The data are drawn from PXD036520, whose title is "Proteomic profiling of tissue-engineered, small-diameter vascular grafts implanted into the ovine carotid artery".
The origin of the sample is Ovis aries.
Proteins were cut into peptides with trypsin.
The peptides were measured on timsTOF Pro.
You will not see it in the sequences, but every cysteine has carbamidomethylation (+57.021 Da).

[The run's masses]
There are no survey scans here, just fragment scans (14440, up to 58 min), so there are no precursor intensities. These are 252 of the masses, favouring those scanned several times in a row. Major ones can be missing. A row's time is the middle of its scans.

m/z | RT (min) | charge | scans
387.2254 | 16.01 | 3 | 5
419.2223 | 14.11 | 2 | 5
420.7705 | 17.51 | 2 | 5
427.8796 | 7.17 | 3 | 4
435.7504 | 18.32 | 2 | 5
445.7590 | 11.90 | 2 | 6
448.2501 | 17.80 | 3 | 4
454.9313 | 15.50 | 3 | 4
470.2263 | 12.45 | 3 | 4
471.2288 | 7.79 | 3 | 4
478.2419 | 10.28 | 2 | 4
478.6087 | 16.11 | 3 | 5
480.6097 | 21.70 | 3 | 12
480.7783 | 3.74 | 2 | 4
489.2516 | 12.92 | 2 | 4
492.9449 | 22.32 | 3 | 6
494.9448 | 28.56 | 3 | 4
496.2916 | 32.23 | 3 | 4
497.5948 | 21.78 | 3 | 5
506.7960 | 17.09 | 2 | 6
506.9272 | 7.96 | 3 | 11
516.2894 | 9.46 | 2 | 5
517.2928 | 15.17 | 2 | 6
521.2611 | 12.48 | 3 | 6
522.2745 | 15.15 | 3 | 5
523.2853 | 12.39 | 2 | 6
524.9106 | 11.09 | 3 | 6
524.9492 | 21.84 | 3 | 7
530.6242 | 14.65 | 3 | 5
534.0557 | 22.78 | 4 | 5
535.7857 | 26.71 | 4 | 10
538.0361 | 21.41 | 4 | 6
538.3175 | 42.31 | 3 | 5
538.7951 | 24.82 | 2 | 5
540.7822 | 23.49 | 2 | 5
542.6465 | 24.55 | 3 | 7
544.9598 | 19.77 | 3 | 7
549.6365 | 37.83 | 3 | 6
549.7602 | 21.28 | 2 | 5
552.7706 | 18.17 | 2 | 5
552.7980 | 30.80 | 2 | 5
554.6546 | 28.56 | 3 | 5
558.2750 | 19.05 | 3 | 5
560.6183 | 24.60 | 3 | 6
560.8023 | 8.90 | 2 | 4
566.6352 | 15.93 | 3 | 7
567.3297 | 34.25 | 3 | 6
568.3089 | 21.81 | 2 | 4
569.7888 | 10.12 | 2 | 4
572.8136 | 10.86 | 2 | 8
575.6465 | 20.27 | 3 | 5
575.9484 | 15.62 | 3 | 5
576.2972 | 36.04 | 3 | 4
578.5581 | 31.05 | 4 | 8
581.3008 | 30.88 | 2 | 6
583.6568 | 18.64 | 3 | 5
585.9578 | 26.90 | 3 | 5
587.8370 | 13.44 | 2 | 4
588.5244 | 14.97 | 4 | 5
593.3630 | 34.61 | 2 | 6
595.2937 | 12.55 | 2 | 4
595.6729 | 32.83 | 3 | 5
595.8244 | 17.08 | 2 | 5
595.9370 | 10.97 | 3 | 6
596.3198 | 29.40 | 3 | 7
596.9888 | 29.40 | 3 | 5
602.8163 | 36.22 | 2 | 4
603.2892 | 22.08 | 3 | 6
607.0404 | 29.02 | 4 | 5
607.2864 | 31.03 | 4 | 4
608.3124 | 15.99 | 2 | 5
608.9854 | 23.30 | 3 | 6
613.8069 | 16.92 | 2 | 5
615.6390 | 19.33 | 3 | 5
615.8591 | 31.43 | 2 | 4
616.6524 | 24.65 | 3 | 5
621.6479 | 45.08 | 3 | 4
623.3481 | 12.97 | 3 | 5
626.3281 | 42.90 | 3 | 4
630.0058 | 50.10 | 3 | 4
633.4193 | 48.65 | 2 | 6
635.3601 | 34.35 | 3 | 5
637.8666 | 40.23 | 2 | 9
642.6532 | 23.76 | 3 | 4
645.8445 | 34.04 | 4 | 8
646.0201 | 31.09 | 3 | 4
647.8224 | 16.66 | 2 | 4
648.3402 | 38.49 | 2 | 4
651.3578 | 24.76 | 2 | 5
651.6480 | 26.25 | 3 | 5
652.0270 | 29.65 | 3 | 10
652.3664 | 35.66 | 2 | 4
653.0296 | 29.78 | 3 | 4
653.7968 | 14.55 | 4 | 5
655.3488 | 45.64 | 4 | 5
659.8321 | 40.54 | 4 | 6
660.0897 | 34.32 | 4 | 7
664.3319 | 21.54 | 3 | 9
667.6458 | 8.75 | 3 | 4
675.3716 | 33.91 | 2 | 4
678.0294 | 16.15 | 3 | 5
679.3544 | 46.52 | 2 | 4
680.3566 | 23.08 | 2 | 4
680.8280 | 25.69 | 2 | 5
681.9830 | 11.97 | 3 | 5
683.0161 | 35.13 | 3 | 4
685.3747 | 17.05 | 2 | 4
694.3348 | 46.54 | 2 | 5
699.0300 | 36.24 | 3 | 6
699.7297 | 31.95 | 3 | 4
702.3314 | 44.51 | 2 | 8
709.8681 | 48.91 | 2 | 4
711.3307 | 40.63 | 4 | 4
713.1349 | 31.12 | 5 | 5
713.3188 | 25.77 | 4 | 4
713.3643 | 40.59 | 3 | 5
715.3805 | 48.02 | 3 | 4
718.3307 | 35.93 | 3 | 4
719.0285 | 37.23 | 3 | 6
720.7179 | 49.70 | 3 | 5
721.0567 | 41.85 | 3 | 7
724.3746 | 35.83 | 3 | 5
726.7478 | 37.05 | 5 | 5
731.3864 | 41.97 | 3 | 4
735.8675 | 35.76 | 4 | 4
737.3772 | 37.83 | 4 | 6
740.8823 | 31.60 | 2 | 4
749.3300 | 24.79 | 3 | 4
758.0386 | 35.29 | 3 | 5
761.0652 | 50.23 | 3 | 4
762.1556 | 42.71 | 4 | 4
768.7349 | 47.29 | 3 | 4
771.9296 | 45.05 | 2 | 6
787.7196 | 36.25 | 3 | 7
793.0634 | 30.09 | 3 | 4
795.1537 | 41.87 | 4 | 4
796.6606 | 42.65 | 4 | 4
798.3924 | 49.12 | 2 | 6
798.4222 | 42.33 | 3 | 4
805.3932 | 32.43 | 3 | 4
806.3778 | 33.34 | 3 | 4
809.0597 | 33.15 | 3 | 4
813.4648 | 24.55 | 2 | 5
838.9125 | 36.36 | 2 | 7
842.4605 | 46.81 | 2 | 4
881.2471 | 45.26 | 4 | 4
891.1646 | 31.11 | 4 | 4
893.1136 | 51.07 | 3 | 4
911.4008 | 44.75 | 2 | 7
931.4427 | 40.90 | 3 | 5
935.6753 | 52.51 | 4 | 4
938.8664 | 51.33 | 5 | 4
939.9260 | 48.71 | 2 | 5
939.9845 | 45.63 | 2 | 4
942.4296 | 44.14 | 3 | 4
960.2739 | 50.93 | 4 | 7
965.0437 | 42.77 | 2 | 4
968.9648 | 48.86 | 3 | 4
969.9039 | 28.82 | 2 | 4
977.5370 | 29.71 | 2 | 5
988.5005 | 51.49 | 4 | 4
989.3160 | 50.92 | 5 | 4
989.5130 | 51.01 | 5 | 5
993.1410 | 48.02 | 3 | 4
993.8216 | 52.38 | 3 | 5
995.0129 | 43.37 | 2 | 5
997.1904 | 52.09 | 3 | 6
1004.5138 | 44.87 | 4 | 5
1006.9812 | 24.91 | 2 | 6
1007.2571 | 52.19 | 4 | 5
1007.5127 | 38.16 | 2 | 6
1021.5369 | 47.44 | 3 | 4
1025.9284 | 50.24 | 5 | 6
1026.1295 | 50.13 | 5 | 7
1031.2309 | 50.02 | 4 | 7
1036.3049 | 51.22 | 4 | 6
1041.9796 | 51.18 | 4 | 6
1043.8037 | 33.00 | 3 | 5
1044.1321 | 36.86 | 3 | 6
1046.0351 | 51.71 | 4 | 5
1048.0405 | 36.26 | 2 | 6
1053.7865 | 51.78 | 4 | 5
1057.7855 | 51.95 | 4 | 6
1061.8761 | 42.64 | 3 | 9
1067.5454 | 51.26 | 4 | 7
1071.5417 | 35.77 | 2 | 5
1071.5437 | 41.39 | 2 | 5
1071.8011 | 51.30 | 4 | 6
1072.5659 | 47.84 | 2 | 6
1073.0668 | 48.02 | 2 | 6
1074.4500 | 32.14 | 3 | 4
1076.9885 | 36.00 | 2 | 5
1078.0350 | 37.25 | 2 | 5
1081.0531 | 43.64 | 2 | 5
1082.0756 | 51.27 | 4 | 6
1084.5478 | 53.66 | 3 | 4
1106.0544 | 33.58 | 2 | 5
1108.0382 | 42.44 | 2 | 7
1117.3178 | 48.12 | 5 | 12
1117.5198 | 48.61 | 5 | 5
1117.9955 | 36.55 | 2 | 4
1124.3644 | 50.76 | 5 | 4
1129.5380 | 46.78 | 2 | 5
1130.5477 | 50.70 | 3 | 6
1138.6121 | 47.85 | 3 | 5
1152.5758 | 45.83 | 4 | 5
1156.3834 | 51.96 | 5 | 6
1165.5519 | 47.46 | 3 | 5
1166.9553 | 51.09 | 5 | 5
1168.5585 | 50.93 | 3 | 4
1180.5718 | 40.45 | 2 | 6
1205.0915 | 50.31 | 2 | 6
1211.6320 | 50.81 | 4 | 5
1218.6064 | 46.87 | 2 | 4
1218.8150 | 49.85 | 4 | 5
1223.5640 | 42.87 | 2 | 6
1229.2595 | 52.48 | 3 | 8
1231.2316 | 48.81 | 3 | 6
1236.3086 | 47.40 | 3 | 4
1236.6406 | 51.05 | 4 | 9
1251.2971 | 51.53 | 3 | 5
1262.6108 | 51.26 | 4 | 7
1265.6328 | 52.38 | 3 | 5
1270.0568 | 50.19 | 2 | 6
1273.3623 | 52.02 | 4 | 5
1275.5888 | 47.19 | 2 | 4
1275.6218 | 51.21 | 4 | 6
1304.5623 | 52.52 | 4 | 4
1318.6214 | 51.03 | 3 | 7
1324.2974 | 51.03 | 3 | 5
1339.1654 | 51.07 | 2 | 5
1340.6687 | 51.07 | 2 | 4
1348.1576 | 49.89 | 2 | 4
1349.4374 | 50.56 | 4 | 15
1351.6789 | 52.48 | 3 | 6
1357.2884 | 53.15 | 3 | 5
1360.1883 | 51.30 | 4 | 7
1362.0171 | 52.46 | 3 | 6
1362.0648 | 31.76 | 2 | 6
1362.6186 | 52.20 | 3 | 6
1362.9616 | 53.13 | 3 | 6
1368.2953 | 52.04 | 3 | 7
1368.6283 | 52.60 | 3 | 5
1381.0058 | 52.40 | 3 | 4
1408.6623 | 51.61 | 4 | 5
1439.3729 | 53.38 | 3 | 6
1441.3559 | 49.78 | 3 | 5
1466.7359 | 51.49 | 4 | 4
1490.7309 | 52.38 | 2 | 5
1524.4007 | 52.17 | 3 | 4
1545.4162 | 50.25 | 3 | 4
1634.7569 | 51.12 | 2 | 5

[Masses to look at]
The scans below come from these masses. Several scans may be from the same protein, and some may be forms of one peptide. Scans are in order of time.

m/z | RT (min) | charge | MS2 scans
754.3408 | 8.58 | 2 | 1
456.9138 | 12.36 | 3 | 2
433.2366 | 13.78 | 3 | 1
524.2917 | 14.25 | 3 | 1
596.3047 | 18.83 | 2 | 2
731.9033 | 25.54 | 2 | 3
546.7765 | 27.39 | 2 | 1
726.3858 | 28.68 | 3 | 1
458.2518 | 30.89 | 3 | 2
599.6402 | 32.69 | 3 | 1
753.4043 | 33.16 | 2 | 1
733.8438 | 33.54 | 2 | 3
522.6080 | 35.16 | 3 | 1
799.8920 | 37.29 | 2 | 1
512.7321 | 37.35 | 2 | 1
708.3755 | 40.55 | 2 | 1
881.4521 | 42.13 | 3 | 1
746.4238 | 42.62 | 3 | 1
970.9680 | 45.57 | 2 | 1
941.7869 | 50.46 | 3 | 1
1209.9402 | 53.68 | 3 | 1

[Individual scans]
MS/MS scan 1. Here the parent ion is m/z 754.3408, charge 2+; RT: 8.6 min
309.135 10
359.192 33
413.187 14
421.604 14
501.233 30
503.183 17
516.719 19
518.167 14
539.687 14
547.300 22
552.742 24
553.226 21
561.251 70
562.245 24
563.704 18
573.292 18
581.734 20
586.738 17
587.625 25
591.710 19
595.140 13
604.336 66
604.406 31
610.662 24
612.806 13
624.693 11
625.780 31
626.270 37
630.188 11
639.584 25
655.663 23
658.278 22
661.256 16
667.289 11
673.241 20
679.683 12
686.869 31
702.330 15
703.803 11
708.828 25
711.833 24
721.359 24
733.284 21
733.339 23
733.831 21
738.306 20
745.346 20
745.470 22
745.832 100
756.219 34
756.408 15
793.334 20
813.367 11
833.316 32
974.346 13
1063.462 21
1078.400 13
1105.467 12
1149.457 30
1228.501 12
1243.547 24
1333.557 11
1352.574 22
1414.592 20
Putative peptide: SAVENCQDSWRR
Confidence: fair
Fragment annotation:
309.135 10 unassigned
359.192 33 unassigned
413.187 14 unassigned
421.604 14 unassigned
501.233 30 b5
503.183 17 unassigned
516.719 19 unassigned
518.167 14 NCQD internal
539.687 14 unassigned
547.300 22 unassigned
552.742 24 y8-NH3^2
553.226 21 unassigned
561.251 70 y8^2
562.245 24 unassigned
563.704 18 unassigned
573.292 18 unassigned
581.734 20 unassigned
586.738 17 unassigned
587.625 25 unassigned
591.710 19 unassigned
595.140 13 unassigned
604.336 66 y4
604.406 31 unassigned
610.662 24 unassigned
612.806 13 unassigned
624.693 11 unassigned
625.780 31 y9^2
626.270 37 unassigned
630.188 11 unassigned
639.584 25 unassigned
655.663 23 unassigned
658.278 22 b11-H2O^2
661.256 16 b6
667.289 11 b11^2
673.241 20 unassigned
679.683 12 unassigned
686.869 31 unassigned
702.330 15 y5-NH3
703.803 11 unassigned
708.828 25 unassigned
711.833 24 unassigned
721.359 24 unassigned
733.284 21 unassigned
733.339 23 unassigned
733.831 21 unassigned
738.306 20 unassigned
745.346 20 precursor-H2O^2
745.470 22 unassigned
745.832 100 precursor-NH3^2
756.219 34 unassigned
756.408 15 unassigned
793.334 20 unassigned
813.367 11 unassigned
833.316 32 unassigned
974.346 13 b9-NH3
1063.462 21 unassigned
1078.400 13 unassigned
1105.467 12 unassigned
1149.457 30 unassigned
1228.501 12 unassigned
1243.547 24 unassigned
1333.557 11 b11
1352.574 22 unassigned
1414.592 20 unassigned

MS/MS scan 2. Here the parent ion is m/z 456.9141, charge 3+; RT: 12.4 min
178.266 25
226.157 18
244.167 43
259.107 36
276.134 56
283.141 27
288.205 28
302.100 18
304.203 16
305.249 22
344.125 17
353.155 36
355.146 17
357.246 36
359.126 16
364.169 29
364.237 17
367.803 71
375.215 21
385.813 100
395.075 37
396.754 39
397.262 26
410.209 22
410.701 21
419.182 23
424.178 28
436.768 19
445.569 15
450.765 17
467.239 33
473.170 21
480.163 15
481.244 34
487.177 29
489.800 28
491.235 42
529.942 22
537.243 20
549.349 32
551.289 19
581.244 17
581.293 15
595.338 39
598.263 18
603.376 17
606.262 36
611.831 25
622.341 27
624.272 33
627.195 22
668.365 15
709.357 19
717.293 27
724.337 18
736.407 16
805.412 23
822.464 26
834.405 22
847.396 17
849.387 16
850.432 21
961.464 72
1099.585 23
Putative peptide: FQDADGKHLLPK
Confidence: good
Fragment annotation:
178.266 25 unassigned
226.157 18 y2-H2O
244.167 43 y2
259.107 36 b2-NH3
276.134 56 b2
283.141 27 unassigned
288.205 28 unassigned
302.100 18 unassigned
304.203 16 y5^2
305.249 22 unassigned
344.125 17 unassigned
353.155 36 unassigned
355.146 17 unassigned
357.246 36 y3
359.126 16 unassigned
364.169 29 unassigned
364.237 17 unassigned
367.803 71 unassigned
375.215 21 unassigned
385.813 100 unassigned
395.075 37 unassigned
396.754 39 y7^2
397.262 26 unassigned
410.209 22 unassigned
410.701 21 unassigned
419.182 23 unassigned
424.178 28 unassigned
436.768 19 unassigned
445.569 15 unassigned
450.765 17 unassigned
467.239 33 unassigned
473.170 21 unassigned
480.163 15 unassigned
481.244 34 unassigned
487.177 29 unassigned
489.800 28 y9^2
491.235 42 unassigned
529.942 22 unassigned
537.243 20 unassigned
549.349 32 unassigned
551.289 19 unassigned
581.244 17 unassigned
581.293 15 unassigned
595.338 39 unassigned
598.263 18 unassigned
603.376 17 unassigned
606.262 36 unassigned
611.831 25 unassigned
622.341 27 unassigned
624.272 33 unassigned
627.195 22 unassigned
668.365 15 unassigned
709.357 19 unassigned
717.293 27 unassigned
724.337 18 unassigned
736.407 16 unassigned
805.412 23 unassigned
822.464 26 unassigned
834.405 22 unassigned
847.396 17 unassigned
849.387 16 unassigned
850.432 21 unassigned
961.464 72 unassigned
1099.585 23 unassigned

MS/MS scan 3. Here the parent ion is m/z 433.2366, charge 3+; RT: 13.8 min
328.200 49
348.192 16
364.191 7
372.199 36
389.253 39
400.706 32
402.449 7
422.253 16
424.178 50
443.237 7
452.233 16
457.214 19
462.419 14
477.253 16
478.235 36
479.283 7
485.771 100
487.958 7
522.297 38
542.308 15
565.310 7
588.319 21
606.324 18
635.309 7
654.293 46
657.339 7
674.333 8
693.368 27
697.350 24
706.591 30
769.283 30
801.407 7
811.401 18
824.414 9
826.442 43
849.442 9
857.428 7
Putative peptide: DVLGLGHKEMAK
Confidence: good
Fragment annotation:
328.200 49 unassigned
348.192 16 unassigned
364.191 7 unassigned
372.199 36 y6^2
389.253 39 unassigned
400.706 32 y7^2
402.449 7 unassigned
422.253 16 unassigned
424.178 50 unassigned
443.237 7 unassigned
452.233 16 unassigned
457.214 19 unassigned
462.419 14 unassigned
477.253 16 y9-NH3^2
478.235 36 y4
479.283 7 unassigned
485.771 100 unassigned
487.958 7 unassigned
522.297 38 unassigned
542.308 15 y10^2
565.310 7 unassigned
588.319 21 y5-H2O
606.324 18 y5
635.309 7 unassigned
654.293 46 unassigned
657.339 7 unassigned
674.333 8 unassigned
693.368 27 unassigned
697.350 24 unassigned
706.591 30 unassigned
769.283 30 unassigned
801.407 7 unassigned
811.401 18 unassigned
824.414 9 unassigned
826.442 43 unassigned
849.442 9 unassigned
857.428 7 unassigned

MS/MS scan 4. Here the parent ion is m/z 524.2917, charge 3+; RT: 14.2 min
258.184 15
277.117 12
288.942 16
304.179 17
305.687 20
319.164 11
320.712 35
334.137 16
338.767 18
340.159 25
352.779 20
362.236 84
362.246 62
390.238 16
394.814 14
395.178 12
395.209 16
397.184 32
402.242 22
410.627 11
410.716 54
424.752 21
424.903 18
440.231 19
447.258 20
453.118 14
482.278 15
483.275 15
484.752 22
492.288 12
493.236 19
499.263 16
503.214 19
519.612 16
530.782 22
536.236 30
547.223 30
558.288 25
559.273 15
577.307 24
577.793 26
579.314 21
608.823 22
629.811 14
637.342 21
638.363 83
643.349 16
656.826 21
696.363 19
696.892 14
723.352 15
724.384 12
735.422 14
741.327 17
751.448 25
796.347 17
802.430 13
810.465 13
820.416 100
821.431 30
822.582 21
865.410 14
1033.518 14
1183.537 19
Putative peptide: LKGPQNIPFEGDKK
Confidence: good
Fragment annotation:
258.184 15 y2-NH3
277.117 12 unassigned
288.942 16 unassigned
304.179 17 unassigned
305.687 20 unassigned
319.164 11 unassigned
320.712 35 unassigned
334.137 16 unassigned
338.767 18 unassigned
340.159 25 PQN internal
352.779 20 unassigned
362.236 84 unassigned
362.246 62 unassigned
390.238 16 y3
394.814 14 unassigned
395.178 12 unassigned
395.209 16 unassigned
397.184 32 GPQN internal
402.242 22 unassigned
410.627 11 unassigned
410.716 54 y7^2
424.752 21 b8^2
424.903 18 unassigned
440.231 19 unassigned
447.258 20 y4
453.118 14 unassigned
482.278 15 unassigned
483.275 15 unassigned
484.752 22 unassigned
492.288 12 unassigned
493.236 19 unassigned
499.263 16 unassigned
503.214 19 unassigned
519.612 16 unassigned
530.782 22 unassigned
536.236 30 unassigned
547.223 30 unassigned
558.288 25 y5-H2O
559.273 15 y5-NH3
577.307 24 unassigned
577.793 26 unassigned
579.314 21 unassigned
608.823 22 unassigned
629.811 14 unassigned
637.342 21 unassigned
638.363 83 b6
643.349 16 unassigned
656.826 21 y12-NH3^2
696.363 19 unassigned
696.892 14 unassigned
723.352 15 unassigned
724.384 12 unassigned
735.422 14 unassigned
741.327 17 unassigned
751.448 25 b7
796.347 17 unassigned
802.430 13 unassigned
810.465 13 unassigned
820.416 100 y7
821.431 30 unassigned
822.582 21 unassigned
865.410 14 unassigned
1033.518 14 unassigned
1183.537 19 unassigned

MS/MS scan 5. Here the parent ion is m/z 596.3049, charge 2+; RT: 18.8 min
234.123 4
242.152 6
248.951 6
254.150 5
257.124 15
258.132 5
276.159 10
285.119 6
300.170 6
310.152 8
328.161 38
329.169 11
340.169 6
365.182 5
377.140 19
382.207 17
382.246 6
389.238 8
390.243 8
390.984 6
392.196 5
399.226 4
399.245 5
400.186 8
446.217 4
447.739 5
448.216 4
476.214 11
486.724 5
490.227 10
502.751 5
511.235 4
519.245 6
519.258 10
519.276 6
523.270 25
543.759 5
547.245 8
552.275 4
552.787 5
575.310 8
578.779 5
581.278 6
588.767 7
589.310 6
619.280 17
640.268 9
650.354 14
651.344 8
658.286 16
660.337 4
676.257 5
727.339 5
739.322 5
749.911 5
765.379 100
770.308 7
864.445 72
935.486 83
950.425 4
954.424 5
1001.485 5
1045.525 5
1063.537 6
Putative peptide: AGQAVDNFIEK
Confidence: firm
Fragment annotation:
234.123 4 unassigned
242.152 6 unassigned
248.951 6 unassigned
254.150 5 unassigned
257.124 15 b3
258.132 5 unassigned
276.159 10 y2
285.119 6 unassigned
300.170 6 unassigned
310.152 8 b4-H2O
328.161 38 b4
329.169 11 unassigned
340.169 6 unassigned
365.182 5 unassigned
377.140 19 unassigned
382.207 17 unassigned
382.246 6 unassigned
389.238 8 y3
390.243 8 unassigned
390.984 6 unassigned
392.196 5 unassigned
399.226 4 unassigned
399.245 5 unassigned
400.186 8 AVDN internal
446.217 4 unassigned
447.739 5 unassigned
448.216 4 unassigned
476.214 11 VDNF internal
486.724 5 unassigned
490.227 10 DNFI internal
502.751 5 unassigned
511.235 4 unassigned
519.245 6 unassigned
519.258 10 unassigned
519.276 6 y4-NH3
523.270 25 y9-H2O^2
543.759 5 unassigned
547.245 8 unassigned
552.275 4 y10-NH3^2
552.787 5 unassigned
575.310 8 unassigned
578.779 5 unassigned
581.278 6 unassigned
588.767 7 unassigned
589.310 6 unassigned
619.280 17 unassigned
640.268 9 unassigned
650.354 14 y5
651.344 8 unassigned
658.286 16 unassigned
660.337 4 unassigned
676.257 5 unassigned
727.339 5 unassigned
739.322 5 unassigned
749.911 5 unassigned
765.379 100 y6
770.308 7 unassigned
864.445 72 y7
935.486 83 y8
950.425 4 unassigned
954.424 5 unassigned
1001.485 5 unassigned
1045.525 5 y9-H2O
1063.537 6 y9

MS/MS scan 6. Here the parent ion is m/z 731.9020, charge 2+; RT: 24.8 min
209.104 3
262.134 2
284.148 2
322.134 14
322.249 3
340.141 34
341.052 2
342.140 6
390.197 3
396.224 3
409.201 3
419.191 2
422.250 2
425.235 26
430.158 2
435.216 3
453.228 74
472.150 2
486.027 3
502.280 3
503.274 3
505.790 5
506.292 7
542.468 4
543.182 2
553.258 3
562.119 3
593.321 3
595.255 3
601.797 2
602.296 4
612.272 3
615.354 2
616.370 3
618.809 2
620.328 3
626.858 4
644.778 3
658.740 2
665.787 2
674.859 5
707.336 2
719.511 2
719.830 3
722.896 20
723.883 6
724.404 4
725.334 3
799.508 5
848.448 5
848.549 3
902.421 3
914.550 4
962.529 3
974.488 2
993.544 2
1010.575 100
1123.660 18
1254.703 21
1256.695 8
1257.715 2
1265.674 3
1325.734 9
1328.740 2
Putative peptide: HAMLPANLIQAQR
Confidence: firm
Fragment annotation:
209.104 3 b2
262.134 2 unassigned
284.148 2 unassigned
322.134 14 b3-H2O
322.249 3 unassigned
340.141 34 b3
341.052 2 unassigned
342.140 6 unassigned
390.197 3 unassigned
396.224 3 LPAN internal
409.201 3 unassigned
419.191 2 unassigned
422.250 2 unassigned
425.235 26 a4
430.158 2 unassigned
435.216 3 b4-H2O
453.228 74 b4
472.150 2 unassigned
486.027 3 unassigned
502.280 3 y4
503.274 3 unassigned
505.790 5 y9^2
506.292 7 unassigned
542.468 4 unassigned
543.182 2 unassigned
553.258 3 unassigned
562.119 3 unassigned
593.321 3 unassigned
595.255 3 unassigned
601.797 2 unassigned
602.296 4 unassigned
612.272 3 unassigned
615.354 2 y5
616.370 3 unassigned
618.809 2 unassigned
620.328 3 unassigned
626.858 4 unassigned
644.778 3 unassigned
658.740 2 unassigned
665.787 2 unassigned
674.859 5 unassigned
707.336 2 unassigned
719.511 2 unassigned
719.830 3 unassigned
722.896 20 precursor-H2O^2
723.883 6 unassigned
724.404 4 unassigned
725.334 3 unassigned
799.508 5 unassigned
848.448 5 b8
848.549 3 unassigned
902.421 3 unassigned
914.550 4 unassigned
962.529 3 unassigned
974.488 2 unassigned
993.544 2 y9-NH3
1010.575 100 y9
1123.660 18 y10
1254.703 21 y11
1256.695 8 unassigned
1257.715 2 unassigned
1265.674 3 unassigned
1325.734 9 y12
1328.740 2 unassigned

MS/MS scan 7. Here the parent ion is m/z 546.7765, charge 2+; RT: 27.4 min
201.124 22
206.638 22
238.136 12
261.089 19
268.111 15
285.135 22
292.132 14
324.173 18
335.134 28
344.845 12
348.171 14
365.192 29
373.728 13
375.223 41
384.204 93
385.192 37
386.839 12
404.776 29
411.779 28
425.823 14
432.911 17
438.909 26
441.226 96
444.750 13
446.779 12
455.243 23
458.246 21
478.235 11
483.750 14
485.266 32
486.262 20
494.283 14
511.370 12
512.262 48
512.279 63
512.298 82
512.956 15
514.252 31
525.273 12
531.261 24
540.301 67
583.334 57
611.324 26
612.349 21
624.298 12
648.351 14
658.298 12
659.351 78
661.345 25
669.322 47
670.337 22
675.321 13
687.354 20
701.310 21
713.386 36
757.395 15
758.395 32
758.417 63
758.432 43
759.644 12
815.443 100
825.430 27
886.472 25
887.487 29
Putative peptide: (+43.01)-YAGVFHVEK
Confidence: good
Fragment annotation:
201.124 22 unassigned
206.638 22 unassigned
238.136 12 unassigned
261.089 19 unassigned
268.111 15 unassigned
285.135 22 unassigned
292.132 14 unassigned
324.173 18 unassigned
335.134 28 b3
344.845 12 unassigned
348.171 14 unassigned
365.192 29 unassigned
373.728 13 unassigned
375.223 41 y3
384.204 93 VFH internal
385.192 37 unassigned
386.839 12 unassigned
404.776 29 unassigned
411.779 28 unassigned
425.823 14 unassigned
432.911 17 unassigned
438.909 26 unassigned
441.226 96 GVFH internal
444.750 13 unassigned
446.779 12 unassigned
455.243 23 unassigned
458.246 21 unassigned
478.235 11 unassigned
483.750 14 unassigned
485.266 32 unassigned
486.262 20 unassigned
494.283 14 unassigned
511.370 12 unassigned
512.262 48 unassigned
512.279 63 y4
512.298 82 unassigned
512.956 15 unassigned
514.252 31 unassigned
525.273 12 unassigned
531.261 24 unassigned
540.301 67 unassigned
583.334 57 unassigned
611.324 26 unassigned
612.349 21 unassigned
624.298 12 unassigned
648.351 14 unassigned
658.298 12 unassigned
659.351 78 y5
661.345 25 unassigned
669.322 47 unassigned
670.337 22 unassigned
675.321 13 unassigned
687.354 20 unassigned
701.310 21 unassigned
713.386 36 unassigned
757.395 15 unassigned
758.395 32 unassigned
758.417 63 y6
758.432 43 unassigned
759.644 12 unassigned
815.443 100 y7
825.430 27 unassigned
886.472 25 y8
887.487 29 unassigned

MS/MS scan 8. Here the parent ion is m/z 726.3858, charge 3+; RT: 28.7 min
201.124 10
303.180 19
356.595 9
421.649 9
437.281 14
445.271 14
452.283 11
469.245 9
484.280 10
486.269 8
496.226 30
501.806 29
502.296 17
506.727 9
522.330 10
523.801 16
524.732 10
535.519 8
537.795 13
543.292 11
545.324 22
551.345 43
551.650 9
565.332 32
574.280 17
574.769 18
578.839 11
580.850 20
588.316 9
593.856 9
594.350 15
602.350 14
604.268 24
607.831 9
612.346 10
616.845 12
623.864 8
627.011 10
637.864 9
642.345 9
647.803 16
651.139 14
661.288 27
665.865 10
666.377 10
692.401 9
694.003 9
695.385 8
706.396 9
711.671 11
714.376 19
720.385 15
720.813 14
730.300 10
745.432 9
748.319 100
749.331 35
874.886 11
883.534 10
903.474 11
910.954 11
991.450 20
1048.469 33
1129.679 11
Putative peptide: DLKDKGILFVGSGVSGGEDGAR
Confidence: good
Fragment annotation:
201.124 10 a2
303.180 19 y3
356.595 9 unassigned
421.649 9 unassigned
437.281 14 unassigned
445.271 14 unassigned
452.283 11 unassigned
469.245 9 unassigned
484.280 10 unassigned
486.269 8 unassigned
496.226 30 y11^2
501.806 29 unassigned
502.296 17 unassigned
506.727 9 unassigned
522.330 10 unassigned
523.801 16 unassigned
524.732 10 y12^2
535.519 8 unassigned
537.795 13 unassigned
543.292 11 unassigned
545.324 22 unassigned
551.345 43 unassigned
551.650 9 unassigned
565.332 32 b10^2
574.280 17 y13^2
574.769 18 unassigned
578.839 11 unassigned
580.850 20 unassigned
588.316 9 unassigned
593.856 9 b11^2
594.350 15 unassigned
602.350 14 unassigned
604.268 24 y6
607.831 9 unassigned
612.346 10 unassigned
616.845 12 unassigned
623.864 8 unassigned
627.011 10 unassigned
637.864 9 unassigned
642.345 9 unassigned
647.803 16 y14^2
651.139 14 unassigned
661.288 27 y7
665.865 10 b13^2
666.377 10 unassigned
692.401 9 unassigned
694.003 9 unassigned
695.385 8 unassigned
706.396 9 b14-H2O^2
711.671 11 unassigned
714.376 19 unassigned
720.385 15 precursor-H2O^3
720.813 14 unassigned
730.300 10 y8-H2O
745.432 9 unassigned
748.319 100 y8
749.331 35 unassigned
874.886 11 unassigned
883.534 10 b8
903.474 11 unassigned
910.954 11 y19^2
991.450 20 y11
1048.469 33 y12
1129.679 11 b10

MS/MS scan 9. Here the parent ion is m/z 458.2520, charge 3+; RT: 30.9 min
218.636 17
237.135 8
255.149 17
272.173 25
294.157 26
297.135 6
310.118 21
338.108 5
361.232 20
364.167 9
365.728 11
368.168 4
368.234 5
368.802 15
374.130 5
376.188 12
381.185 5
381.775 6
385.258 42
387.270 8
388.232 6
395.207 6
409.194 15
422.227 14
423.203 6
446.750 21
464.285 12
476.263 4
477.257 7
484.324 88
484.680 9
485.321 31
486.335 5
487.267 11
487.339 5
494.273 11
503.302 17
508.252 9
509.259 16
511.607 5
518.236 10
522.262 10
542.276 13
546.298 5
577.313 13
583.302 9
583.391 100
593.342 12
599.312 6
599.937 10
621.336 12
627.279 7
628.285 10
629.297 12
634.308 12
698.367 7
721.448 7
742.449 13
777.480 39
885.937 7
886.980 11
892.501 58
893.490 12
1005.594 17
Putative peptide: YGFIDGHVVIPR
Confidence: firm
Fragment annotation:
218.636 17 unassigned
237.135 8 HV internal
255.149 17 y2-NH3
272.173 25 y2
294.157 26 GHV internal
297.135 6 unassigned
310.118 21 DGH internal
338.108 5 unassigned
361.232 20 unassigned
364.167 9 unassigned
365.728 11 unassigned
368.168 4 b3
368.234 5 y3-NH3
368.802 15 unassigned
374.130 5 unassigned
376.188 12 FID internal
381.185 5 unassigned
381.775 6 unassigned
385.258 42 y3
387.270 8 unassigned
388.232 6 unassigned
395.207 6 unassigned
409.194 15 unassigned
422.227 14 unassigned
423.203 6 IDGH internal
446.750 21 y8^2
464.285 12 unassigned
476.263 4 unassigned
477.257 7 unassigned
484.324 88 y4
484.680 9 unassigned
485.321 31 unassigned
486.335 5 unassigned
487.267 11 unassigned
487.339 5 unassigned
494.273 11 unassigned
503.302 17 y9^2
508.252 9 unassigned
509.259 16 unassigned
511.607 5 unassigned
518.236 10 unassigned
522.262 10 unassigned
542.276 13 b10-H2O^2
546.298 5 unassigned
577.313 13 unassigned
583.302 9 unassigned
583.391 100 y5
593.342 12 unassigned
599.312 6 unassigned
599.937 10 unassigned
621.336 12 unassigned
627.279 7 unassigned
628.285 10 unassigned
629.297 12 unassigned
634.308 12 unassigned
698.367 7 unassigned
721.448 7 unassigned
742.449 13 unassigned
777.480 39 y7
885.937 7 unassigned
886.980 11 unassigned
892.501 58 y8
893.490 12 unassigned
1005.594 17 y9

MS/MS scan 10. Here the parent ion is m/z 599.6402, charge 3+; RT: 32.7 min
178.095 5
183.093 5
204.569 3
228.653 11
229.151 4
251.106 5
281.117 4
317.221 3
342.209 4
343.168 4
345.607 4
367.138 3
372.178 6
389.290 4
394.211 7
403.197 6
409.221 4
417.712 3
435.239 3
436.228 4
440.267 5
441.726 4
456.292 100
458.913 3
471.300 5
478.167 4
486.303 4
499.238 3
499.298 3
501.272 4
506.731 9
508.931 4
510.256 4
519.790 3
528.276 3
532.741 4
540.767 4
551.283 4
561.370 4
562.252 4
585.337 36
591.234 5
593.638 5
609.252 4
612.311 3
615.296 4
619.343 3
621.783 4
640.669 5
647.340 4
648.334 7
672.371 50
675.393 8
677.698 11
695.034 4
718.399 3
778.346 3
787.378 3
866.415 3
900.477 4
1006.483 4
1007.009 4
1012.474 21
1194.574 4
Putative peptide: FKLEESYDLSEPLAR
Confidence: good
Fragment annotation:
178.095 5 unassigned
183.093 5 unassigned
204.569 3 unassigned
228.653 11 y4^2
229.151 4 unassigned
251.106 5 unassigned
281.117 4 unassigned
317.221 3 unassigned
342.209 4 y3-NH3
343.168 4 unassigned
345.607 4 unassigned
367.138 3 unassigned
372.178 6 LEE internal
389.290 4 unassigned
394.211 7 unassigned
403.197 6 unassigned
409.221 4 unassigned
417.712 3 unassigned
435.239 3 unassigned
436.228 4 unassigned
440.267 5 unassigned
441.726 4 unassigned
456.292 100 y4
458.913 3 unassigned
471.300 5 unassigned
478.167 4 unassigned
486.303 4 unassigned
499.238 3 unassigned
499.298 3 unassigned
501.272 4 b4-NH3
506.731 9 b8^2
508.931 4 unassigned
510.256 4 unassigned
519.790 3 unassigned
528.276 3 unassigned
532.741 4 unassigned
540.767 4 unassigned
551.283 4 unassigned
561.370 4 unassigned
562.252 4 unassigned
585.337 36 y5
591.234 5 unassigned
593.638 5 precursor-H2O^3
609.252 4 unassigned
612.311 3 unassigned
615.296 4 unassigned
619.343 3 a5
621.783 4 unassigned
640.669 5 unassigned
647.340 4 b5
648.334 7 unassigned
672.371 50 y6
675.393 8 unassigned
677.698 11 unassigned
695.034 4 unassigned
718.399 3 unassigned
778.346 3 unassigned
787.378 3 unassigned
866.415 3 unassigned
900.477 4 y8
1006.483 4 unassigned
1007.009 4 unassigned
1012.474 21 b8
1194.574 4 b10-H2O

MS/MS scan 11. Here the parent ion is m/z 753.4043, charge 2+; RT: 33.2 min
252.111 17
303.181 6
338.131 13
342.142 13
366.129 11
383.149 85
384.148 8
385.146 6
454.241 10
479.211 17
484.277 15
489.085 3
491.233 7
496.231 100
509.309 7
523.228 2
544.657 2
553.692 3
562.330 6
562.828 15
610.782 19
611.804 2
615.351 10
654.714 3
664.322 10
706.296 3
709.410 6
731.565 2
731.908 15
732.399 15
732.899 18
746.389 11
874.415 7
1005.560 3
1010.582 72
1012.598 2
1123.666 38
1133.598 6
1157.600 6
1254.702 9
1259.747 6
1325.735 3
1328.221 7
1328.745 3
Compared with scan 6, the neutral mass is about 43.00 Da heavier. Recurring here: scan 6's y5, y9, y10, y11 and y12. Moved by the same mass: that scan's b2 to 252.111, b3 to 383.149, b4 to 496.231.
Putative peptide: (+43.01)-HAMLPANLIQAQR
Confidence: good
Fragment annotation:
252.111 17 b2
303.181 6 y2
338.131 13 unassigned
342.142 13 unassigned
366.129 11 unassigned
383.149 85 b3
384.148 8 unassigned
385.146 6 unassigned
454.241 10 unassigned
479.211 17 unassigned
484.277 15 unassigned
489.085 3 unassigned
491.233 7 unassigned
496.231 100 b4
509.309 7 PANLI internal
523.228 2 unassigned
544.657 2 unassigned
553.692 3 unassigned
562.330 6 y10^2
562.828 15 unassigned
610.782 19 unassigned
611.804 2 unassigned
615.351 10 y5
654.714 3 unassigned
664.322 10 b6
706.296 3 unassigned
709.410 6 unassigned
731.565 2 unassigned
731.908 15 unassigned
732.399 15 unassigned
732.899 18 unassigned
746.389 11 unassigned
874.415 7 b8-NH3
1005.560 3 unassigned
1010.582 72 y9
1012.598 2 unassigned
1123.666 38 y10
1133.598 6 unassigned
1157.600 6 unassigned
1254.702 9 y11
1259.747 6 unassigned
1325.735 3 y12
1328.221 7 unassigned
1328.745 3 unassigned

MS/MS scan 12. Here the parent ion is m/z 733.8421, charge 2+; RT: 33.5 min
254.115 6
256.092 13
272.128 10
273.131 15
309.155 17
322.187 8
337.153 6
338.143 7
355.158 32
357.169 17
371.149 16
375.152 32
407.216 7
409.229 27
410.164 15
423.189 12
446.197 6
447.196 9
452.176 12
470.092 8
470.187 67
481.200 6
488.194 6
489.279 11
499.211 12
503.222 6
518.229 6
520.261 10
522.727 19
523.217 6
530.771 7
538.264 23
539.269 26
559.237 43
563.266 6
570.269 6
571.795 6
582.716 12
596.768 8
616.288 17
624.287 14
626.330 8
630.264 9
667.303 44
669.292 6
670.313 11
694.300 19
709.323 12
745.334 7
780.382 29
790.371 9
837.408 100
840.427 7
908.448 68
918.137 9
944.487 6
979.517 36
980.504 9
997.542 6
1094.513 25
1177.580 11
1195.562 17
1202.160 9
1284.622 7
Putative peptide: (+42.01)-AASTDAAGLEESFR
Confidence: firm
Fragment annotation:
254.115 6 b3-H2O
256.092 13 unassigned
272.128 10 b3
273.131 15 unassigned
309.155 17 unassigned
322.187 8 y2
337.153 6 unassigned
338.143 7 unassigned
355.158 32 b4-H2O
357.169 17 unassigned
371.149 16 unassigned
375.152 32 ASTD internal
407.216 7 unassigned
409.229 27 unassigned
410.164 15 unassigned
423.189 12 unassigned
446.197 6 unassigned
447.196 9 unassigned
452.176 12 unassigned
470.092 8 unassigned
470.187 67 b5-H2O
481.200 6 unassigned
488.194 6 b5
489.279 11 unassigned
499.211 12 unassigned
503.222 6 unassigned
518.229 6 unassigned
520.261 10 y4-H2O
522.727 19 unassigned
523.217 6 unassigned
530.771 7 unassigned
538.264 23 y4
539.269 26 unassigned
559.237 43 b6
563.266 6 unassigned
570.269 6 unassigned
571.795 6 unassigned
582.716 12 unassigned
596.768 8 unassigned
616.288 17 unassigned
624.287 14 unassigned
626.330 8 unassigned
630.264 9 b7
667.303 44 y5
669.292 6 b8-H2O
670.313 11 unassigned
694.300 19 unassigned
709.323 12 unassigned
745.334 7 unassigned
780.382 29 y6
790.371 9 unassigned
837.408 100 y7
840.427 7 unassigned
908.448 68 y8
918.137 9 unassigned
944.487 6 unassigned
979.517 36 unassigned
980.504 9 unassigned
997.542 6 unassigned
1094.513 25 y10
1177.580 11 unassigned
1195.562 17 y11
1202.160 9 unassigned
1284.622 7 unassigned

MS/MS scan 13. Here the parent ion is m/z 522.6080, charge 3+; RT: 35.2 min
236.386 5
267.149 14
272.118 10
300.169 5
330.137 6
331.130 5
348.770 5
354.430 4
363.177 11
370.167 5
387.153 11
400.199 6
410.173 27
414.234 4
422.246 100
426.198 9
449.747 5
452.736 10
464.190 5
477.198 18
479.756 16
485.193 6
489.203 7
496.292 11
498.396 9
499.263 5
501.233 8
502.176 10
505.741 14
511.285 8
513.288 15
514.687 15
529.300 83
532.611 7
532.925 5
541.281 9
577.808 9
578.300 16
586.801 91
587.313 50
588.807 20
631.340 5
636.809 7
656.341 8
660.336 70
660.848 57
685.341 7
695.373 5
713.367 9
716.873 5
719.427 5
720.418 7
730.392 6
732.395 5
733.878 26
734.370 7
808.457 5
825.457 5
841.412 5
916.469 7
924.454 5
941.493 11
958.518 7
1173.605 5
Putative peptide: VFFDVDIGGERVGR
Confidence: firm
Fragment annotation:
236.386 5 unassigned
267.149 14 unassigned
272.118 10 unassigned
300.169 5 y5-NH3^2
330.137 6 unassigned
331.130 5 unassigned
348.770 5 unassigned
354.430 4 unassigned
363.177 11 unassigned
370.167 5 unassigned
387.153 11 unassigned
400.199 6 unassigned
410.173 27 FFD internal
414.234 4 unassigned
422.246 100 y8^2
426.198 9 unassigned
449.747 5 unassigned
452.736 10 unassigned
464.190 5 unassigned
477.198 18 FDVD internal
479.756 16 y9^2
485.193 6 unassigned
489.203 7 unassigned
496.292 11 unassigned
498.396 9 unassigned
499.263 5 unassigned
501.233 8 unassigned
502.176 10 unassigned
505.741 14 unassigned
511.285 8 unassigned
513.288 15 unassigned
514.687 15 unassigned
529.300 83 y10^2
532.611 7 unassigned
532.925 5 unassigned
541.281 9 unassigned
577.808 9 y11-H2O^2
578.300 16 y11-NH3^2
586.801 91 y11^2
587.313 50 unassigned
588.807 20 unassigned
631.340 5 unassigned
636.809 7 unassigned
656.341 8 y6-NH3
660.336 70 y12^2
660.848 57 unassigned
685.341 7 unassigned
695.373 5 unassigned
713.367 9 y7-NH3
716.873 5 unassigned
719.427 5 unassigned
720.418 7 unassigned
730.392 6 y7
732.395 5 unassigned
733.878 26 y13^2
734.370 7 unassigned
808.457 5 unassigned
825.457 5 y8-H2O
841.412 5 unassigned
916.469 7 unassigned
924.454 5 unassigned
941.493 11 y9-NH3
958.518 7 y9
1173.605 5 unassigned

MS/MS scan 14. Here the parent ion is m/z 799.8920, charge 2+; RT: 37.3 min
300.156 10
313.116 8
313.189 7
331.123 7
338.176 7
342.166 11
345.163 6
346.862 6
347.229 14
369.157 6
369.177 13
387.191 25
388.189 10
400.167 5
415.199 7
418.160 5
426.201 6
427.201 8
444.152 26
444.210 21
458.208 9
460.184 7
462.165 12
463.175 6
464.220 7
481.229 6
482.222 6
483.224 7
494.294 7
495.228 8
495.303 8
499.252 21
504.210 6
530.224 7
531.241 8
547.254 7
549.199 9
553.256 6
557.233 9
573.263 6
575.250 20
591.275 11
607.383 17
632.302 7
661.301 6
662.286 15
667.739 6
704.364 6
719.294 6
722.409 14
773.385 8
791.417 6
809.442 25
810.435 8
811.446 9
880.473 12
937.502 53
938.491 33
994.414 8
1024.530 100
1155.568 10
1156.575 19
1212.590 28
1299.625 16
Putative peptide: ADLSGMSGASDLFISK
Confidence: firm
Fragment annotation:
300.156 10 b3
313.116 8 unassigned
313.189 7 unassigned
331.123 7 GASD internal
338.176 7 unassigned
342.166 11 unassigned
345.163 6 unassigned
346.862 6 unassigned
347.229 14 y3
369.157 6 unassigned
369.177 13 b4-H2O
387.191 25 b4
388.189 10 unassigned
400.167 5 unassigned
415.199 7 unassigned
418.160 5 unassigned
426.201 6 b5-H2O
427.201 8 unassigned
444.152 26 unassigned
444.210 21 b5
458.208 9 unassigned
460.184 7 unassigned
462.165 12 unassigned
463.175 6 unassigned
464.220 7 unassigned
481.229 6 unassigned
482.222 6 unassigned
483.224 7 unassigned
494.294 7 y4
495.228 8 unassigned
495.303 8 unassigned
499.252 21 unassigned
504.210 6 unassigned
530.224 7 unassigned
531.241 8 unassigned
547.254 7 a6
549.199 9 unassigned
553.256 6 unassigned
557.233 9 b6-H2O
573.263 6 unassigned
575.250 20 b6
591.275 11 unassigned
607.383 17 y5
632.302 7 unassigned
661.301 6 unassigned
662.286 15 b7
667.739 6 unassigned
704.364 6 unassigned
719.294 6 b8
722.409 14 y6
773.385 8 unassigned
791.417 6 unassigned
809.442 25 y7
810.435 8 unassigned
811.446 9 unassigned
880.473 12 y8
937.502 53 y9
938.491 33 unassigned
994.414 8 unassigned
1024.530 100 y10
1155.568 10 y11
1156.575 19 unassigned
1212.590 28 y12
1299.625 16 y13

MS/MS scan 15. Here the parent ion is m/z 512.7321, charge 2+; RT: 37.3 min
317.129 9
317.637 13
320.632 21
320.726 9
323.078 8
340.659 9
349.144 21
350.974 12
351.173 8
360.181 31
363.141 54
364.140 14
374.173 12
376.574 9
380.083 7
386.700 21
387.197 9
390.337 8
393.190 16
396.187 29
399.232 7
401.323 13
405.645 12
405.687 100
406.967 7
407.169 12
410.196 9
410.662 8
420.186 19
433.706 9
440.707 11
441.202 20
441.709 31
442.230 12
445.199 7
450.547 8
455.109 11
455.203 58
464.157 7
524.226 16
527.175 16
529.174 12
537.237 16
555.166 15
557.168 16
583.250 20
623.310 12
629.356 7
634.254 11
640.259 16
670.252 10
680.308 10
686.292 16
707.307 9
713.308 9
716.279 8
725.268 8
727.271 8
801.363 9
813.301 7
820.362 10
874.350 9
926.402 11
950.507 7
Putative peptide: no confident match

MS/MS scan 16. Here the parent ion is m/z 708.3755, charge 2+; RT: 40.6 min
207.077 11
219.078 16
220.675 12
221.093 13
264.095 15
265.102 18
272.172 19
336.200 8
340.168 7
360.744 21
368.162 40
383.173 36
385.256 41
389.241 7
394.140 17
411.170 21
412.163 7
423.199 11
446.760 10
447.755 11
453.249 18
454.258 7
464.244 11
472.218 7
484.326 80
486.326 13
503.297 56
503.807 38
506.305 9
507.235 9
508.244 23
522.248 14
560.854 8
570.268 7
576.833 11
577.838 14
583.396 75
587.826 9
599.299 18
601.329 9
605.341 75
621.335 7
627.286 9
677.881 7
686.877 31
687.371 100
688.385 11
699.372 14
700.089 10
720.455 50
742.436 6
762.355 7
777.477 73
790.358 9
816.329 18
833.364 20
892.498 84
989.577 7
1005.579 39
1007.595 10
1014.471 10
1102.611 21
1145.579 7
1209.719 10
Relative to scan 9, this peptide measures about 43.00 Da heavier. Shared peaks include scan 9's y3, y4, y5, y7, y8, y8^2, y9 and y9^2. Shifted by that mass: scan 9's b3 to 411.170.
Putative peptide: (+43.01)-YGFIDGHVVIPR
Confidence: good
Fragment annotation:
207.077 11 b1
219.078 16 unassigned
220.675 12 unassigned
221.093 13 unassigned
264.095 15 b2
265.102 18 unassigned
272.172 19 y2
336.200 8 unassigned
340.168 7 unassigned
360.744 21 unassigned
368.162 40 unassigned
383.173 36 a3
385.256 41 y3
389.241 7 y7^2
394.140 17 unassigned
411.170 21 b3
412.163 7 unassigned
423.199 11 IDGH internal
446.760 10 y8^2
447.755 11 unassigned
453.249 18 unassigned
454.258 7 unassigned
464.244 11 unassigned
472.218 7 unassigned
484.326 80 y4
486.326 13 unassigned
503.297 56 y9^2
503.807 38 unassigned
506.305 9 unassigned
507.235 9 unassigned
508.244 23 unassigned
522.248 14 unassigned
560.854 8 unassigned
570.268 7 unassigned
576.833 11 y10^2
577.838 14 unassigned
583.396 75 y5
587.826 9 unassigned
599.299 18 unassigned
601.329 9 unassigned
605.341 75 y11^2
621.335 7 unassigned
627.286 9 unassigned
677.881 7 unassigned
686.877 31 unassigned
687.371 100 unassigned
688.385 11 unassigned
699.372 14 precursor-H2O^2
700.089 10 unassigned
720.455 50 y6
742.436 6 unassigned
762.355 7 unassigned
777.477 73 y7
790.358 9 unassigned
816.329 18 unassigned
833.364 20 b7
892.498 84 y8
989.577 7 unassigned
1005.579 39 y9
1007.595 10 unassigned
1014.471 10 unassigned
1102.611 21 unassigned
1145.579 7 unassigned
1209.719 10 unassigned

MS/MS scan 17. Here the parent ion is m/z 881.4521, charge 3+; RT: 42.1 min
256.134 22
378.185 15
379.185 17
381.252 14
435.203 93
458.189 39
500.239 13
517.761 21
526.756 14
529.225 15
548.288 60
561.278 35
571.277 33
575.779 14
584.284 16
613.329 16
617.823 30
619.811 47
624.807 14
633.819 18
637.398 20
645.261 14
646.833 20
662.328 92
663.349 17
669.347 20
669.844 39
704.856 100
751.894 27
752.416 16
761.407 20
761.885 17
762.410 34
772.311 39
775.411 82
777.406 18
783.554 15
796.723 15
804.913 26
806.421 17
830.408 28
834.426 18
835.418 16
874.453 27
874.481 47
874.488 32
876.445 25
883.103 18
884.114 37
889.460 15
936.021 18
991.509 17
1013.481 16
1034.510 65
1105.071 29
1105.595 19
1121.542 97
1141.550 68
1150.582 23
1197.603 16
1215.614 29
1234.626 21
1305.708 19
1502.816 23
Putative peptide: AAAEDADGAKLQPVALSCVLNIGACK
Confidence: firm
Fragment annotation:
256.134 22 unassigned
378.185 15 y3
379.185 17 unassigned
381.252 14 PVAL internal
435.203 93 y4
458.189 39 b5
500.239 13 unassigned
517.761 21 y9^2
526.756 14 unassigned
529.225 15 b6
548.288 60 y5
561.278 35 y10^2
571.277 33 b12^2
575.779 14 unassigned
584.284 16 unassigned
613.329 16 unassigned
617.823 30 y11^2
619.811 47 b13^2
624.807 14 unassigned
633.819 18 unassigned
637.398 20 unassigned
645.261 14 unassigned
646.833 20 unassigned
662.328 92 y6
663.349 17 unassigned
669.347 20 b14^2
669.844 39 unassigned
704.856 100 b15^2
751.894 27 unassigned
752.416 16 unassigned
761.407 20 b16^2
761.885 17 unassigned
762.410 34 unassigned
772.311 39 b9
775.411 82 y7
777.406 18 unassigned
783.554 15 unassigned
796.723 15 unassigned
804.913 26 b17^2
806.421 17 y15-H2O^2
830.408 28 unassigned
834.426 18 unassigned
835.418 16 unassigned
874.453 27 unassigned
874.481 47 y8
874.488 32 unassigned
876.445 25 unassigned
883.103 18 unassigned
884.114 37 unassigned
889.460 15 unassigned
936.021 18 y17^2
991.509 17 unassigned
1013.481 16 b11
1034.510 65 y9
1105.071 29 unassigned
1105.595 19 unassigned
1121.542 97 y10
1141.550 68 b12
1150.582 23 y22^2
1197.603 16 unassigned
1215.614 29 unassigned
1234.626 21 y11
1305.708 19 unassigned
1502.816 23 unassigned

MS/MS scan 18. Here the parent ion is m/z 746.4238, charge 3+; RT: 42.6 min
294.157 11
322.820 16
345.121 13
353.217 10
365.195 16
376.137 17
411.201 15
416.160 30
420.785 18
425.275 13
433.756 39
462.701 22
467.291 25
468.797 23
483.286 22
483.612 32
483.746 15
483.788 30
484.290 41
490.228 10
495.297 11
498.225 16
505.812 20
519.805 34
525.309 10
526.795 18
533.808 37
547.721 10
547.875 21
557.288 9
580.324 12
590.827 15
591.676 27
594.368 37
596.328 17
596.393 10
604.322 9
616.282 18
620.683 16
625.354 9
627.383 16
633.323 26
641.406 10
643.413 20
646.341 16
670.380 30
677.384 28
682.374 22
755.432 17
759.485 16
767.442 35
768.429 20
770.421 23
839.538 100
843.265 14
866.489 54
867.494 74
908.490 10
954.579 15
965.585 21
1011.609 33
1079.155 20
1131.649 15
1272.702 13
Putative peptide: (+42.01)-ASEKPIVVVTCTAPVNIAVVK
Confidence: good
Fragment annotation:
294.157 11 unassigned
322.820 16 unassigned
345.121 13 unassigned
353.217 10 unassigned
365.195 16 unassigned
376.137 17 unassigned
411.201 15 unassigned
416.160 30 unassigned
420.785 18 unassigned
425.275 13 unassigned
433.756 39 b8^2
462.701 22 unassigned
467.291 25 unassigned
468.797 23 unassigned
483.286 22 b9^2
483.612 32 unassigned
483.746 15 unassigned
483.788 30 unassigned
484.290 41 unassigned
490.228 10 unassigned
495.297 11 PVNIA internal
498.225 16 unassigned
505.812 20 unassigned
519.805 34 unassigned
525.309 10 unassigned
526.795 18 unassigned
533.808 37 b10^2
547.721 10 unassigned
547.875 21 unassigned
557.288 9 unassigned
580.324 12 unassigned
590.827 15 unassigned
591.676 27 unassigned
594.368 37 unassigned
596.328 17 unassigned
596.393 10 unassigned
604.322 9 unassigned
616.282 18 unassigned
620.683 16 unassigned
625.354 9 unassigned
627.383 16 unassigned
633.323 26 unassigned
641.406 10 unassigned
643.413 20 y6
646.341 16 unassigned
670.380 30 unassigned
677.384 28 y13-H2O^2
682.374 22 unassigned
755.432 17 unassigned
759.485 16 unassigned
767.442 35 b7
768.429 20 unassigned
770.421 23 unassigned
839.538 100 y8
843.265 14 unassigned
866.489 54 b8
867.494 74 unassigned
908.490 10 unassigned
954.579 15 y18^2
965.585 21 b9
1011.609 33 y10
1079.155 20 unassigned
1131.649 15 unassigned
1272.702 13 y12

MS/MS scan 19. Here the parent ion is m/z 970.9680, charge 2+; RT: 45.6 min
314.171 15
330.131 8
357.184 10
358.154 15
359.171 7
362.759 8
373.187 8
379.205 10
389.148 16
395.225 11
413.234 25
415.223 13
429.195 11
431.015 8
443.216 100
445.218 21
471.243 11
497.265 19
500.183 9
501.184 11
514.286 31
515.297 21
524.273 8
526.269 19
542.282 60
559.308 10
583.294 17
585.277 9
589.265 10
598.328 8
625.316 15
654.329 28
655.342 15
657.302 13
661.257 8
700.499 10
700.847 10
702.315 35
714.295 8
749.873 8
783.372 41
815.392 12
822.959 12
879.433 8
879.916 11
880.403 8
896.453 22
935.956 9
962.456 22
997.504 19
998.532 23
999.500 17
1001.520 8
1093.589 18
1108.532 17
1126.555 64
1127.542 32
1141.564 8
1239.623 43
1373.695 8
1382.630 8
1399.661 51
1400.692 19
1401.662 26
Putative peptide: ALEEVCIETIEAGFMTK
Confidence: firm
Fragment annotation:
314.171 15 b3
330.131 8 unassigned
357.184 10 unassigned
358.154 15 unassigned
359.171 7 unassigned
362.759 8 unassigned
373.187 8 unassigned
379.205 10 y3
389.148 16 EVC internal
395.225 11 unassigned
413.234 25 unassigned
415.223 13 a4
429.195 11 unassigned
431.015 8 unassigned
443.216 100 b4
445.218 21 unassigned
471.243 11 LEEV internal
497.265 19 unassigned
500.183 9 unassigned
501.184 11 unassigned
514.286 31 a5
515.297 21 unassigned
524.273 8 b5-H2O
526.269 19 y4
542.282 60 b5
559.308 10 unassigned
583.294 17 y5
585.277 9 unassigned
589.265 10 unassigned
598.328 8 unassigned
625.316 15 unassigned
654.329 28 y6
655.342 15 unassigned
657.302 13 unassigned
661.257 8 unassigned
700.499 10 unassigned
700.847 10 unassigned
702.315 35 b6
714.295 8 unassigned
749.873 8 y13^2
783.372 41 y7
815.392 12 b7
822.959 12 unassigned
879.433 8 y8-NH3
879.916 11 unassigned
880.403 8 unassigned
896.453 22 y8
935.956 9 unassigned
962.456 22 precursor-NH3^2
997.504 19 y9
998.532 23 unassigned
999.500 17 unassigned
1001.520 8 unassigned
1093.589 18 unassigned
1108.532 17 y10-H2O
1126.555 64 y10
1127.542 32 unassigned
1141.564 8 unassigned
1239.623 43 y11
1373.695 8 unassigned
1382.630 8 y12-NH3
1399.661 51 y12
1400.692 19 unassigned
1401.662 26 unassigned

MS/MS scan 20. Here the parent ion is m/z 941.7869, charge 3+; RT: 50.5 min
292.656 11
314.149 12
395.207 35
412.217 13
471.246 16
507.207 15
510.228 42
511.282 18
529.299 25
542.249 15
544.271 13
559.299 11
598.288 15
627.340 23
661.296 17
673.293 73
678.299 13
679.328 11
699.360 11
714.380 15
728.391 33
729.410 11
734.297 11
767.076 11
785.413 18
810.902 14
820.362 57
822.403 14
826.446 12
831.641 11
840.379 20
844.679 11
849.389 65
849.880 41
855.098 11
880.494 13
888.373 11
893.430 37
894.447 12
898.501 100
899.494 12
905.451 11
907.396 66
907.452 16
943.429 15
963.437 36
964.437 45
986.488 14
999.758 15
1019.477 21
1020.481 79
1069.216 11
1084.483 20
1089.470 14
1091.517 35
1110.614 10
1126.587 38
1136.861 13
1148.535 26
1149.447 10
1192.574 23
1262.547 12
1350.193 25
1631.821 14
Putative peptide: AISTGVQAGIPMPCFTTALSFYDGYR
Confidence: firm
Fragment annotation:
292.656 11 unassigned
314.149 12 unassigned
395.207 35 y3
412.217 13 b5-H2O
471.246 16 unassigned
507.207 15 unassigned
510.228 42 y4
511.282 18 b6-H2O
529.299 25 b6
542.249 15 unassigned
544.271 13 unassigned
559.299 11 unassigned
598.288 15 unassigned
627.340 23 unassigned
661.296 17 unassigned
673.293 73 y5
678.299 13 unassigned
679.328 11 unassigned
699.360 11 unassigned
714.380 15 unassigned
728.391 33 b8
729.410 11 unassigned
734.297 11 PMPCFT internal
767.076 11 unassigned
785.413 18 b9
810.902 14 unassigned
820.362 57 y6
822.403 14 unassigned
826.446 12 unassigned
831.641 11 unassigned
840.379 20 y14-H2O^2
844.679 11 unassigned
849.389 65 y14^2
849.880 41 unassigned
855.098 11 unassigned
880.494 13 b10-H2O
888.373 11 unassigned
893.430 37 unassigned
894.447 12 unassigned
898.501 100 b10
899.494 12 unassigned
905.451 11 unassigned
907.396 66 y7
907.452 16 unassigned
943.429 15 unassigned
963.437 36 y16^2
964.437 45 unassigned
986.488 14 unassigned
999.758 15 unassigned
1019.477 21 unassigned
1020.481 79 y8
1069.216 11 unassigned
1084.483 20 unassigned
1089.470 14 unassigned
1091.517 35 y9
1110.614 10 unassigned
1126.587 38 b12
1136.861 13 unassigned
1148.535 26 unassigned
1149.447 10 unassigned
1192.574 23 y10
1262.547 12 unassigned
1350.193 25 unassigned
1631.821 14 b16

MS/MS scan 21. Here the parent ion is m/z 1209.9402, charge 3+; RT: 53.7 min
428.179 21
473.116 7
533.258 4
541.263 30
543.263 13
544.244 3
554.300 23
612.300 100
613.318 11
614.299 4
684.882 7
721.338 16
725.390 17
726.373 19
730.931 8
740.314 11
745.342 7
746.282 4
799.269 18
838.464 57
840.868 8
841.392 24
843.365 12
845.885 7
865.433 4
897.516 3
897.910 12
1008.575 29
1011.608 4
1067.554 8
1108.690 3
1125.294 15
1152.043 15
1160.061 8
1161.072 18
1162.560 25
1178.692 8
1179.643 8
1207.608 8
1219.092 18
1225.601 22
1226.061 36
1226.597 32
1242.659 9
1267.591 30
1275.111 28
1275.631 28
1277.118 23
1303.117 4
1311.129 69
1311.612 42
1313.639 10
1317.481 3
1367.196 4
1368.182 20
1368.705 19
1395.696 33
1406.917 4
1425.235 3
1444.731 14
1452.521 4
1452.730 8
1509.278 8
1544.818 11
Putative peptide: (+42.01)-AQADIALIGLAVMGQNLILNMNDHGFVVCAFNR
Confidence: good
Fragment annotation:
428.179 21 b4
473.116 7 unassigned
533.258 4 unassigned
541.263 30 b5
543.263 13 unassigned
544.244 3 unassigned
554.300 23 unassigned
612.300 100 b6
613.318 11 unassigned
614.299 4 unassigned
684.882 7 unassigned
721.338 16 unassigned
725.390 17 b7
726.373 19 unassigned
730.931 8 unassigned
740.314 11 unassigned
745.342 7 unassigned
746.282 4 unassigned
799.269 18 unassigned
838.464 57 b8
840.868 8 y14^2
841.392 24 unassigned
843.365 12 unassigned
845.885 7 unassigned
865.433 4 y7
897.516 3 unassigned
897.910 12 unassigned
1008.575 29 b10
1011.608 4 unassigned
1067.554 8 unassigned
1108.690 3 unassigned
1125.294 15 unassigned
1152.043 15 unassigned
1160.061 8 y20^2
1161.072 18 unassigned
1162.560 25 unassigned
1178.692 8 b12
1179.643 8 unassigned
1207.608 8 unassigned
1219.092 18 unassigned
1225.601 22 y21^2
1226.061 36 unassigned
1226.597 32 unassigned
1242.659 9 unassigned
1267.591 30 unassigned
1275.111 28 y22^2
1275.631 28 unassigned
1277.118 23 unassigned
1303.117 4 unassigned
1311.129 69 unassigned
1311.612 42 unassigned
1313.639 10 unassigned
1317.481 3 unassigned
1367.196 4 y24^2
1368.182 20 unassigned
1368.705 19 unassigned
1395.696 33 y25^2
1406.917 4 unassigned
1425.235 3 unassigned
1444.731 14 unassigned
1452.521 4 unassigned
1452.730 8 unassigned
1509.278 8 unassigned
1544.818 11 unassigned

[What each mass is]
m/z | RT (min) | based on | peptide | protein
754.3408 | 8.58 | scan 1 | SAVENCQDSWRR (uncertain) | PGD, if the peptide is right
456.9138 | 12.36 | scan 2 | FQDADGKHLLPK | PGD
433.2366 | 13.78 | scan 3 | DVLGLGHKEMAK | PGD
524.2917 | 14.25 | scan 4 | LKGPQNIPFEGDKK | PGD
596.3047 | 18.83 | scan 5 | AGQAVDNFIEK | PGD
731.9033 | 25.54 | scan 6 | HAMLPANLIQAQR | PGD
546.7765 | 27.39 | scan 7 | (+43.01)-YAGVFHVEK | CD44 antigen (A0A835ZRT9)
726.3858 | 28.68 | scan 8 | DLKDKGILFVGSGVSGGEDGAR | PGD
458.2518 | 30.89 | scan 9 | YGFIDGHVVIPR | CD44 antigen (A0A835ZRT9)
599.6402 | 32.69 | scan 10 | FKLEESYDLSEPLAR | SERPINB1
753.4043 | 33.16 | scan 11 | (+43.01)-HAMLPANLIQAQR | PGD
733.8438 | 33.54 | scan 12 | (+42.01)-AASTDAAGLEESFR | TPPP3
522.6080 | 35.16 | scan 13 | VFFDVDIGGERVGR | Peptidyl-prolyl cis-trans isomerase D (A0A835ZSC4)
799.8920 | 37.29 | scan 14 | ADLSGMSGASDLFISK | SERPINB1
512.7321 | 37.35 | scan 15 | unknown | -
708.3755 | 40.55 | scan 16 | (+43.01)-YGFIDGHVVIPR | CD44 antigen (A0A835ZRT9)
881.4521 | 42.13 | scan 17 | AAAEDADGAKLQPVALSCVLNIGACK | Peptidyl-prolyl cis-trans isomerase D (A0A835ZSC4)
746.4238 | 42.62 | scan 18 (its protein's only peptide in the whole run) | (+42.01)-ASEKPIVVVTCTAPVNIAVVK | Diphosphomevalonate decarboxylase (A0A836A169) (rests on one peptide)
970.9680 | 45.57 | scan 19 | ALEEVCIETIEAGFMTK | IDH1
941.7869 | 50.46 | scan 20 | AISTGVQAGIPMPCFTTALSFYDGYR | PGD
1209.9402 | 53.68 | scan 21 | (+42.01)-AQADIALIGLAVMGQNLILNMNDHGFVVCAFNR | PGD

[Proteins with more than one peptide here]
- Scans 2, 3, 4, 5, 6, 8, 11, 20 and 21: 8 peptides of 6-phosphogluconate dehydrogenase, decarboxylating (PGD, P00349). These scans cover residues 2-34, 77-87, 115-136, 207-218, 242-253, 304-317 and 409-447 of its 483 residues. Scan 1 may belong here too.
- Scans 7, 9 and 16: 2 peptides of CD44 antigen (JEQ12_006459, A0A835ZRT9). These scans cover residues 144-152 and 193-204 of its 829 residues.
- Scans 10 and 14: 2 peptides of Serpin family B member 1 (SERPINB1, A0AC11EG99). These scans cover residues 308-322 and 333-348 of its 410 residues.
- Scans 13 and 17: 2 peptides of Peptidyl-prolyl cis-trans isomerase D (JEQ12_007165, A0A835ZSC4). These scans cover residues 67-80 and 307-332 of its 419 residues.